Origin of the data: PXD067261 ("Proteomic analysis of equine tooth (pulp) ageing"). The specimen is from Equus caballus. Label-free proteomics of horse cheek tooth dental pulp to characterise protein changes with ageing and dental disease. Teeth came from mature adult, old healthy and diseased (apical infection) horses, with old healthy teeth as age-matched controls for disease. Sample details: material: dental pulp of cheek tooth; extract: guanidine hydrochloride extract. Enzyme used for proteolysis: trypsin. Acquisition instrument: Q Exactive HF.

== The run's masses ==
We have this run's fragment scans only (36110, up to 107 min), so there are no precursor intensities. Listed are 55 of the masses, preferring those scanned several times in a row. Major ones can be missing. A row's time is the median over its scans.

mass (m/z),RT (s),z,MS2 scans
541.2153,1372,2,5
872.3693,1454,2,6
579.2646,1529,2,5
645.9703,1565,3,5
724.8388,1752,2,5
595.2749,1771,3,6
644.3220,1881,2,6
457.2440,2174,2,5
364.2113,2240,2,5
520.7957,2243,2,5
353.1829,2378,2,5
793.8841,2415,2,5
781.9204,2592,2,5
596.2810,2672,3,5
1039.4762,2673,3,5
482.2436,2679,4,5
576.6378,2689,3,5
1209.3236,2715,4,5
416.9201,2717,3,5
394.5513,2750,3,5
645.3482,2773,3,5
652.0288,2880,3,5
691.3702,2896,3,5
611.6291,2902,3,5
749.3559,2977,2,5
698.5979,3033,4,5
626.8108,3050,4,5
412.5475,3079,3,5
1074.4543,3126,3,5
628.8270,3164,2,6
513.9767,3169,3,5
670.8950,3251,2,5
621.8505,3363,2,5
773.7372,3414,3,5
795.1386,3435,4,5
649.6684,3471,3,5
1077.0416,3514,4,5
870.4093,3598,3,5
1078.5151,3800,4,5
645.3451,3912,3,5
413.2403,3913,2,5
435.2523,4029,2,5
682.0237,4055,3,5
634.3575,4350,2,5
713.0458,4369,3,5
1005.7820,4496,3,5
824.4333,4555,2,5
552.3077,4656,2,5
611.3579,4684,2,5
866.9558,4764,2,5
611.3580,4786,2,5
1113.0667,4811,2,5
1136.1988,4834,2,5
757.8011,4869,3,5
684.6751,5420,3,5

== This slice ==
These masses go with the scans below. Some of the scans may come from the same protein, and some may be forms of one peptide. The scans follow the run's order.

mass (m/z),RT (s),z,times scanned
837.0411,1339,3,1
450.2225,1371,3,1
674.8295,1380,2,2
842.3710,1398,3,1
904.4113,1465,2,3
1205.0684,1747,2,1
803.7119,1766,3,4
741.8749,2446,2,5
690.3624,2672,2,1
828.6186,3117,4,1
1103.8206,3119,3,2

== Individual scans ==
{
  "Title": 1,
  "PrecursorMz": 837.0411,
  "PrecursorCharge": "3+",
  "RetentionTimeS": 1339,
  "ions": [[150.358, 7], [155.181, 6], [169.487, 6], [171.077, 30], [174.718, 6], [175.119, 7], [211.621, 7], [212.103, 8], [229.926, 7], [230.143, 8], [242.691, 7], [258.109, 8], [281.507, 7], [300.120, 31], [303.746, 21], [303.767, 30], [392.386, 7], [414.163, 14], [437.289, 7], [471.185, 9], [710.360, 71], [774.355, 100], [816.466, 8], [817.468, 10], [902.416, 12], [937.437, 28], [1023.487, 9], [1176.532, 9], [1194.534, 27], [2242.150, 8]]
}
Shortlist:
1. GDAGPAGPKGEP[Oxidation]GSP[Oxidation]GENGAP[Oxidation]GQM[Oxidation]GPR (25%)
2. GDAGPAGPKGEP[Oxidation]GSP[Oxidation]GENGAP[Oxidation]GQMGP[Oxidation]R (10%)
3. other (65%)
The fragments leave the site open.
Peak annotations (top candidate): 175.12 is y1, 258.11 is internal P[Oxidation]GS, 300.12 is internal GEP[Oxidation], 414.16 is internal P[Oxidation]GEN, 471.19 is internal P[Oxidation]GENG, 710.36 is y7-CH4SO, 774.36 is y7, 902.42 is y9, 937.44 is b11, 1176.53 is b14-H2O, 1194.53 is b14

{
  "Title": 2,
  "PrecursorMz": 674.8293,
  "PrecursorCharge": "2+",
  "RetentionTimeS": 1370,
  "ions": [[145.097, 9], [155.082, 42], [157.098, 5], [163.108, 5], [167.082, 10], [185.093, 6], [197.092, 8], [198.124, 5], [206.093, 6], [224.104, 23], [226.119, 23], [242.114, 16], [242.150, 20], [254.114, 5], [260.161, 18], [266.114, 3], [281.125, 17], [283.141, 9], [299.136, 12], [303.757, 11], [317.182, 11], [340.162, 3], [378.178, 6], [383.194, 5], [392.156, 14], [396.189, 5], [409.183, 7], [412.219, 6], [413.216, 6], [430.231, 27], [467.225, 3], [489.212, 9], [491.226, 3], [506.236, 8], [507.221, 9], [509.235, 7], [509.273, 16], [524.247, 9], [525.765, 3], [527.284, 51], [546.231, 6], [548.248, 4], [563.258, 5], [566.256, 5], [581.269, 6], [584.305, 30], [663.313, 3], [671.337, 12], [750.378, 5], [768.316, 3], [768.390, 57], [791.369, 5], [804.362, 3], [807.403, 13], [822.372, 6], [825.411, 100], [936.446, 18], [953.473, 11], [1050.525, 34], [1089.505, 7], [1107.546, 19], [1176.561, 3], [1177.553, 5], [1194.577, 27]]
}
Shortlist:
1. GPSGPQGPSGPP[Oxidation]GP[Oxidation]K (75%)
2. other (25%)
Peak annotations: 155.08 is b2, 157.10 is internal PS-CO, 167.08 is internal PS-H2O, 185.09 is internal PS, 198.12 is internal PQ-CO, 224.10 is b3-H2O, 226.12 is internal PQ, 242.11 is b3, 242.15 is y2-H2O, 260.16 is y2, 281.13 is b4-H2O, 283.14 is internal GPQ, 299.14 is b4, 317.18 is y3, 340.16 is internal GPQG, 378.18 is b5-H2O, 396.19 is b5, 412.22 is y4-H2O, 430.23 is y4, 467.23 is internal PSGPQ, 506.24 is b6-H2O, 507.22 is b6-NH3, 509.24 is internal PSGPP[Oxidation]G, 524.25 is b6, 525.77 is y11++, 527.28 is y5, 563.26 is b7-H2O, 581.27 is b7, 584.31 is y6, 671.34 is y7, 750.38 is y8-H2O, 768.39 is y8, 804.36 is b10-H2O, 807.40 is y9-H2O, 822.37 is b10, 825.41 is y9, 936.45 is y10-NH3, 953.47 is y10, 1050.53 is y11, 1089.51 is b13, 1107.55 is y12, 1176.56 is y13-H2O, 1177.55 is y13-NH3, 1194.58 is y13

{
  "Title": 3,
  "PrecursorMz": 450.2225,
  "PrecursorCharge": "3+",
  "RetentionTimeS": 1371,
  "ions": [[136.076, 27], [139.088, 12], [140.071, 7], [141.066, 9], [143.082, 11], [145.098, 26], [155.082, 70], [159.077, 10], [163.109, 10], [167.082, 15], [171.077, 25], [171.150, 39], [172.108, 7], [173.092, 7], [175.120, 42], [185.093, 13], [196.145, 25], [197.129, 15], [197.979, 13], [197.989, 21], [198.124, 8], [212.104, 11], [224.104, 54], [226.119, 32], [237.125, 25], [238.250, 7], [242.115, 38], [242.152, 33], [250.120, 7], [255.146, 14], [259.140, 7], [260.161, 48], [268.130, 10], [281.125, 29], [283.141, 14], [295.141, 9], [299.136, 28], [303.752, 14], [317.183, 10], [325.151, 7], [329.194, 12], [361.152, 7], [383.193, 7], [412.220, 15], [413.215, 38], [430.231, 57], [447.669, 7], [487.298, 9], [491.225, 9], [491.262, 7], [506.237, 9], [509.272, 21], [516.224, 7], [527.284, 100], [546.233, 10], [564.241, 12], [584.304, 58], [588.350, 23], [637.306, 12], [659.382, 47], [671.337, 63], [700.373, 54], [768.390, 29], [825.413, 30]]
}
Shortlist:
1. GPSGPQGPSGPP[Oxidation]GP[Oxidation]K (75%)
2. other (25%)
Peak annotations: 143.08 is internal P[Oxidation]G-CO, 155.08 is b2, 167.08 is internal PS-H2O, 171.08 is internal P[Oxidation]G, 185.09 is internal PS, 198.12 is internal PQ-CO, 224.10 is b3-H2O, 226.12 is internal PQ, 242.12 is b3, 242.15 is y2-H2O, 260.16 is y2, 268.13 is internal GPP[Oxidation], 281.13 is b4-H2O, 283.14 is internal GPQ, 299.14 is b4, 317.18 is y3, 325.15 is internal GPP[Oxidation]G, 412.22 is y4-H2O, 430.23 is y4, 506.24 is b6-H2O, 527.28 is y5, 564.24 is b7-NH3, 584.30 is y6, 671.34 is y7, 768.39 is y8, 825.41 is y9

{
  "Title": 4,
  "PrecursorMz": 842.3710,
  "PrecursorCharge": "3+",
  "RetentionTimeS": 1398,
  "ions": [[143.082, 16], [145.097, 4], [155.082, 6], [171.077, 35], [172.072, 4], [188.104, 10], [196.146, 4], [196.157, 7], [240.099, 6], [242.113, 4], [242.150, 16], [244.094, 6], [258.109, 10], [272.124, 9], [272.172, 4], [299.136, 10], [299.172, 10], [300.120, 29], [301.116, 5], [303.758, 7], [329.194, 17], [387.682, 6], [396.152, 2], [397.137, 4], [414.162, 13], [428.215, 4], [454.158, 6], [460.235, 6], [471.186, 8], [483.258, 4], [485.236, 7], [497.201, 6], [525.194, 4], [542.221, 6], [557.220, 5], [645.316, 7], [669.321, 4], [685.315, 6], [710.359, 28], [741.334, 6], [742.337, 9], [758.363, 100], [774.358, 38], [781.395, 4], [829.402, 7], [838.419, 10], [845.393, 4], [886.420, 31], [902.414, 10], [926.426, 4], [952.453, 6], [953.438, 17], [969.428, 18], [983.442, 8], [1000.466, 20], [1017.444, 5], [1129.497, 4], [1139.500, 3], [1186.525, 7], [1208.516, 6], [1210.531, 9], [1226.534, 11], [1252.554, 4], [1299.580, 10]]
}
Shortlist:
1. GDAGP[Oxidation]AGP[Oxidation]KGEP[Oxidation]GSP[Oxidation]GENGAP[Oxidation]GQMGPR (75%)
2. other (25%)
Peak annotations: 143.08 is internal GP[Oxidation]-CO, 155.08 is internal GP, 171.08 is internal GP[Oxidation], 172.07 is internal NG, 240.10 is internal P[Oxidation]GS-H2O, 242.11 is internal AGP[Oxidation], 242.15 is internal P[Oxidation]K, 244.09 is b3, 258.11 is internal P[Oxidation]GS, 272.17 is y2, 299.14 is internal P[Oxidation]GQ, 299.17 is internal GP[Oxidation]K, 300.12 is internal GEP[Oxidation], 301.12 is b4, 329.19 is y3, 396.15 is b5-H2O, 414.16 is b5, 428.22 is internal P[Oxidation]KGE, 460.24 is y4, 471.19 is internal P[Oxidation]GENG, 483.26 is internal P[Oxidation]AGP[Oxidation]K, 542.22 is b7, 557.22 is internal P[Oxidation]GSP[Oxidation]GE, 645.32 is y6, 741.33 is y7-NH3, 758.36 is y7, 829.40 is y8, 886.42 is y9, 969.43 is b11, 983.44 is y10-NH3, 1000.47 is y10, 1129.50 is y11, 1139.50 is b13, 1186.53 is y12, 1208.52 is b14-H2O, 1226.53 is b14, 1299.58 is y13

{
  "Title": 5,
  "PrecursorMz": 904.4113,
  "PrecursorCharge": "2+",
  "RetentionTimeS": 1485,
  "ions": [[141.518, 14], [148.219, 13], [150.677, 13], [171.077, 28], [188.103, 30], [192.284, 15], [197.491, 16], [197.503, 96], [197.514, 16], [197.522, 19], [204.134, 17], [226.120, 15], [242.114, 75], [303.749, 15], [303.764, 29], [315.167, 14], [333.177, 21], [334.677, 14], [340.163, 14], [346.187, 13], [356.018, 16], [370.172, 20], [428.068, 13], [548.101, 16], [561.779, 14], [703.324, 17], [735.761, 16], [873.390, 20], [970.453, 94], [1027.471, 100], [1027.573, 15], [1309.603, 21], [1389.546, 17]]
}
Shortlist:
1. GP[Oxidation]SGPQGPSGPP[Oxidation]GP[Oxidation]AGEEGK (20%)
2. GPSGP[Oxidation]QGPSGPP[Oxidation]GP[Oxidation]AGEEGK (10%)
3. GPSGPQGP[Oxidation]SGPP[Oxidation]GP[Oxidation]AGEEGK (10%)
4. other (60%)
The fragments leave the site open.
Peak annotations (top candidate): 171.08 is b2, 204.13 is y2, 242.11 is internal SGP, 315.17 is y3-H2O, 333.18 is y3, 340.16 is internal GPQG, 370.17 is internal SGPQ, 703.32 is y7, 873.39 is y9, 970.45 is y10, 1027.47 is y11

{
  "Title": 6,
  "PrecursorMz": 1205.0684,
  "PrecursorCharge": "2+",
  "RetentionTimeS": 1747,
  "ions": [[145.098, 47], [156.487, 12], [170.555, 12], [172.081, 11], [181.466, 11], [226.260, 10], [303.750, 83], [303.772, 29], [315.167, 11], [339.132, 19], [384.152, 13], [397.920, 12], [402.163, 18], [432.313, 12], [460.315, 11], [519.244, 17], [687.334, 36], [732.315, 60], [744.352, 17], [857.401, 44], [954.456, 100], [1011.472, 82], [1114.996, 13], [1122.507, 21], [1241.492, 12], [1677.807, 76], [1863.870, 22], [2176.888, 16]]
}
Shortlist: unknown

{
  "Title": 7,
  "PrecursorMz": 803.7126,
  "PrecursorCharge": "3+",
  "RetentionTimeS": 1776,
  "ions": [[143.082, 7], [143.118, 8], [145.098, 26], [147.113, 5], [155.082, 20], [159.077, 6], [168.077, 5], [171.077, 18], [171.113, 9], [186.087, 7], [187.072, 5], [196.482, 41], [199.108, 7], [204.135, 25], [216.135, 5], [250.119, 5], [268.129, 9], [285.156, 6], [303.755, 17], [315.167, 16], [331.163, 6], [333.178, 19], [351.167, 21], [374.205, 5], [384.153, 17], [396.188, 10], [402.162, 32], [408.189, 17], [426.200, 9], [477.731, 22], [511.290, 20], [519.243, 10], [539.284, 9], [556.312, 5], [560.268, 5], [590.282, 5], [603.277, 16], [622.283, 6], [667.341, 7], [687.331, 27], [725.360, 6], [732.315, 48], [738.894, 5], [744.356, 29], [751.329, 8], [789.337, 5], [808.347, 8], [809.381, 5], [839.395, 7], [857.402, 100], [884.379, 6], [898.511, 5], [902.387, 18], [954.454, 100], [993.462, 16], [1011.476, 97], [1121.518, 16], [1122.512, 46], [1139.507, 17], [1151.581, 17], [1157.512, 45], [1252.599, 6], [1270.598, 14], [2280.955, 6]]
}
Shortlist: unknown

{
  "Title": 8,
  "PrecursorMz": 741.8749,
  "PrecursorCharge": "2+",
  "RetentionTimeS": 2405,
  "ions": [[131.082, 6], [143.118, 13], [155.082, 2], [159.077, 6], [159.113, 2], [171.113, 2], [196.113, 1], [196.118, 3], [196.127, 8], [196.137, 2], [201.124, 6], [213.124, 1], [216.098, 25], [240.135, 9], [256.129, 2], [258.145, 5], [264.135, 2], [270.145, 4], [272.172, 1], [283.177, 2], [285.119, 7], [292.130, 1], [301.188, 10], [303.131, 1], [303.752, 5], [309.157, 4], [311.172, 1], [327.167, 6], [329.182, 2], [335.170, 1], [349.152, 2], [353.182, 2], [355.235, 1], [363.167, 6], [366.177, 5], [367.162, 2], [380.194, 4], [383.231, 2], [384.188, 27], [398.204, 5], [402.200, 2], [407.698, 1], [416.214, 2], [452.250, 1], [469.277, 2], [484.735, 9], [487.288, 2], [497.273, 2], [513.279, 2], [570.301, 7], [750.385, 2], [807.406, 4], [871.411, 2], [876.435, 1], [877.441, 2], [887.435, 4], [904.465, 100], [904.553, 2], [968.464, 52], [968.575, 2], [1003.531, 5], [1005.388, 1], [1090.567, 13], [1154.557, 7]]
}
Shortlist:
1. SAGISVPGPM[Oxidation]GPSGPR (99%)
Peak annotations: 131.08 is a2, 159.08 is b2, 216.10 is b3, 240.14 is internal GIS-H2O, 258.15 is internal GIS, 272.17 is y2, 301.19 is a4, 311.17 is b4-H2O, 329.18 is b4, 398.20 is b5-H2O, 407.70 is y8++, 416.21 is b5, 484.74 is y10++, 497.27 is b6-H2O, 513.28 is y5, 570.30 is y6, 871.41 is y9, 904.47 is y10-CH4SO, 968.46 is y10, 1003.53 is y11-CH4SO, 1090.57 is y12-CH4SO, 1154.56 is b13

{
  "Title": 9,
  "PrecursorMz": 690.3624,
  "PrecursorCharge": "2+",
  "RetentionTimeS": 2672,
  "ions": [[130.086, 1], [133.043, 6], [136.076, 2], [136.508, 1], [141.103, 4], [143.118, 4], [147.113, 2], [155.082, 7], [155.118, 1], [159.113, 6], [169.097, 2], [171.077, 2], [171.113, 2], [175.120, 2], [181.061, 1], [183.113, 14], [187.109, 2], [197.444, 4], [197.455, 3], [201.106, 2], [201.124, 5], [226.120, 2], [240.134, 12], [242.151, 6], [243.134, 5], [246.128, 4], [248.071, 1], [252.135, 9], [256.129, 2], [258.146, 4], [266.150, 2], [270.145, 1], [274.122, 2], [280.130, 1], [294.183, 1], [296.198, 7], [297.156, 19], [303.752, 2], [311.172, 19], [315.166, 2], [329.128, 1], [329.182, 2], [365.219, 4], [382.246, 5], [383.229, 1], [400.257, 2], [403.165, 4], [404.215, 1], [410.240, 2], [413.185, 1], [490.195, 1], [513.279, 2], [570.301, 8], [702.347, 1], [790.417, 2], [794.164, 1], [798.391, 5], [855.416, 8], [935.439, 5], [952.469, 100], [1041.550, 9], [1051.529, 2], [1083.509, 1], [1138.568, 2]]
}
Compared with scan 8, this peptide measures about 103.03 Da lighter. Shared peaks include that scan's y5 and y6. Moved by the same mass: that scan's b13 to 1051.53 (b12 here).
Shortlist:
1. AGISVPGPMGPSGPR (99%)
Peak annotations: 143.12 is internal GI-CO, 155.08 is internal PG, 159.11 is internal SV-CO, 169.10 is internal SV-H2O, 171.11 is internal GI, 175.12 is y1, 183.11 is internal IS-H2O, 187.11 is internal SV, 201.12 is internal IS, 240.13 is internal GIS-H2O, 242.15 is b3, 252.14 is internal PGP, 258.15 is internal GIS, 311.17 is b4-H2O, 329.18 is b4, 410.24 is b5-H2O, 513.28 is y5, 570.30 is y6, 798.39 is y8, 855.42 is y9, 935.44 is y10-NH3, 952.47 is y10, 1051.53 is b12, 1138.57 is y12

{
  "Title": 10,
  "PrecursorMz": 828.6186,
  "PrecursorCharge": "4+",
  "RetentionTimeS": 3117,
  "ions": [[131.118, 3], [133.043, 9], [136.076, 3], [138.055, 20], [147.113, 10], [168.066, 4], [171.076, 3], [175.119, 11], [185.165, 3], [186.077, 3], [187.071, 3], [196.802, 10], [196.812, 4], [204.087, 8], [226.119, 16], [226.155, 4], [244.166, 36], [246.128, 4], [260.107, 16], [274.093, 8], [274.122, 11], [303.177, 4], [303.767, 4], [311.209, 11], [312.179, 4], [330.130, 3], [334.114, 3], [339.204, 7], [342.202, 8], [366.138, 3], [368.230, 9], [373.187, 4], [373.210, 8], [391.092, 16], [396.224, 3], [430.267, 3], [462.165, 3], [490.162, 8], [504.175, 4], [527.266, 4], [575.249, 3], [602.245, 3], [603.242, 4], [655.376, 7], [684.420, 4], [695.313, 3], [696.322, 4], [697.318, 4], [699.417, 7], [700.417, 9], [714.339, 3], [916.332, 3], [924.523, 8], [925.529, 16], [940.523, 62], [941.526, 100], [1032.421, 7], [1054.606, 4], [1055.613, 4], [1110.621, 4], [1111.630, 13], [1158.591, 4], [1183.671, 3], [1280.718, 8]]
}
Shortlist:
1. VC[Carbamidomethyl]IC[Carbamidomethyl]DNGNVLC[Carbamidomethyl]DDVIC[Carbamidomethyl]EDTKNC[Carbamidomethyl]PGASVPK picked at isotope +2 (90%)
Peak annotations: 133.04 is imm C(cam), 147.11 is y1, 226.16 is y2-H2O, 244.17 is y2, 260.11 is b2, 373.19 is b3, 430.27 is y4, 655.38 is y7, 916.33 is b8-NH3, 1032.42 is b9, 1158.59 is y11

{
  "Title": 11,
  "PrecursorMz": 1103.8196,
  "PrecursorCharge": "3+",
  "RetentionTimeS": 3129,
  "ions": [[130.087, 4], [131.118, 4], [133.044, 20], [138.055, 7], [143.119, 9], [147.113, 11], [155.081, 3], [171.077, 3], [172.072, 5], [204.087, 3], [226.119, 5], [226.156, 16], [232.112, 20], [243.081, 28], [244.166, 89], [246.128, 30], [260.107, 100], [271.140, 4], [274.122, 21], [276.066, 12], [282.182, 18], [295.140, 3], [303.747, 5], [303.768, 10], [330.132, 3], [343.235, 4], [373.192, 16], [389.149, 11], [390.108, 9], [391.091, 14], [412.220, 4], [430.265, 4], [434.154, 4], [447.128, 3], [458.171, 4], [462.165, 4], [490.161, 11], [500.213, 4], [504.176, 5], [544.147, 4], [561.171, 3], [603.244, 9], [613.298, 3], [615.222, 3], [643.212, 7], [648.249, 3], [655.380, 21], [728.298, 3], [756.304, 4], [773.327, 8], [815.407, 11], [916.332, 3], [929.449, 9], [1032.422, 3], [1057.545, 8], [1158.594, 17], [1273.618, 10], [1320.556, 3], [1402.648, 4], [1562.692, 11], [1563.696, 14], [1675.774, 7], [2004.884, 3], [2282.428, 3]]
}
Shortlist:
1. VC[Carbamidomethyl]IC[Carbamidomethyl]DNGNVLC[Carbamidomethyl]DDVIC[Carbamidomethyl]EDTKNC[Carbamidomethyl]PGASVPK (99%)
Peak annotations: 130.09 is y1-NH3, 133.04 is imm C(cam), 147.11 is y1, 155.08 is internal PG, 172.07 is internal NG, 226.12 is internal PGA, 226.16 is y2-H2O, 232.11 is a2, 244.17 is y2, 246.13 is internal C[Carbamidomethyl]I-CO, 260.11 is b2, 271.14 is internal GNV, 274.12 is internal C[Carbamidomethyl]I, 276.07 is internal C[Carbamidomethyl]D, 330.13 is internal DDV, 343.24 is y3, 373.19 is b3, 389.15 is internal IC[Carbamidomethyl]D, 390.11 is internal C[Carbamidomethyl]DN, 391.09 is internal C[Carbamidomethyl]DD, 412.22 is internal PGASV, 430.27 is y4, 434.15 is internal C[Carbamidomethyl]IC[Carbamidomethyl], 447.13 is internal C[Carbamidomethyl]DNG, 490.16 is internal C[Carbamidomethyl]DDV, 504.18 is internal LC[Carbamidomethyl]DD, 648.25 is b5, 655.38 is y7, 773.33 is y14-NH3++, 815.41 is y8, 916.33 is b8-NH3, 929.45 is y9, 1032.42 is b9, 1057.55 is y10, 1158.59 is y11, 1273.62 is y12, 1402.65 is y13, 1562.69 is y14, 1563.70 is y14 isotope, 1675.77 is y15, 2004.88 is y18

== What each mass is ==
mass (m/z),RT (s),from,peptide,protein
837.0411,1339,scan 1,GDAGPAGPKGEP[Oxidation]GSP[Oxidation]GENGAP[Oxidation]GQM[Oxidation]GPR (only a guess),"COL1A1, if the peptide is right"
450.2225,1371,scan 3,GPSGPQGPSGPP[Oxidation]GP[Oxidation]K (uncertain),"COL1A1, if the peptide is right"
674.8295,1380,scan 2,GPSGPQGPSGPP[Oxidation]GP[Oxidation]K (uncertain),"COL1A1, if the peptide is right"
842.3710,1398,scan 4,GDAGP[Oxidation]AGP[Oxidation]KGEP[Oxidation]GSP[Oxidation]GENGAP[Oxidation]GQMGPR (uncertain),"COL1A1, if the peptide is right"
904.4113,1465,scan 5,GP[Oxidation]SGPQGPSGPP[Oxidation]GP[Oxidation]AGEEGK (only a guess),"a variant or close relative of COL1A1, if the peptide is right"
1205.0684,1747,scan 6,unassigned,-
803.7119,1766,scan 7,unassigned,-
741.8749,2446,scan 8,SAGISVPGPM[Oxidation]GPSGPR,COL1A1
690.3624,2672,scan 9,AGISVPGPMGPSGPR,COL1A1
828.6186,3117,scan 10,VC[Carbamidomethyl]IC[Carbamidomethyl]DNGNVLC[Carbamidomethyl]DDVIC[Carbamidomethyl]EDTKNC[Carbamidomethyl]PGASVPK picked at isotope +2,COL1A1
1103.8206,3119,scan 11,VC[Carbamidomethyl]IC[Carbamidomethyl]DNGNVLC[Carbamidomethyl]DDVIC[Carbamidomethyl]EDTKNC[Carbamidomethyl]PGASVPK,COL1A1

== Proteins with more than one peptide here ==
- Scans 8, 9, 10 and 11: 3 peptides of Collagen type I alpha 1 chain (COL1A1, A0A9L0RB71). These scans cover residues 52-80 and 163-178 of its 1455 residues. Scans 1, 2, 3, 4 and 5 may belong here too.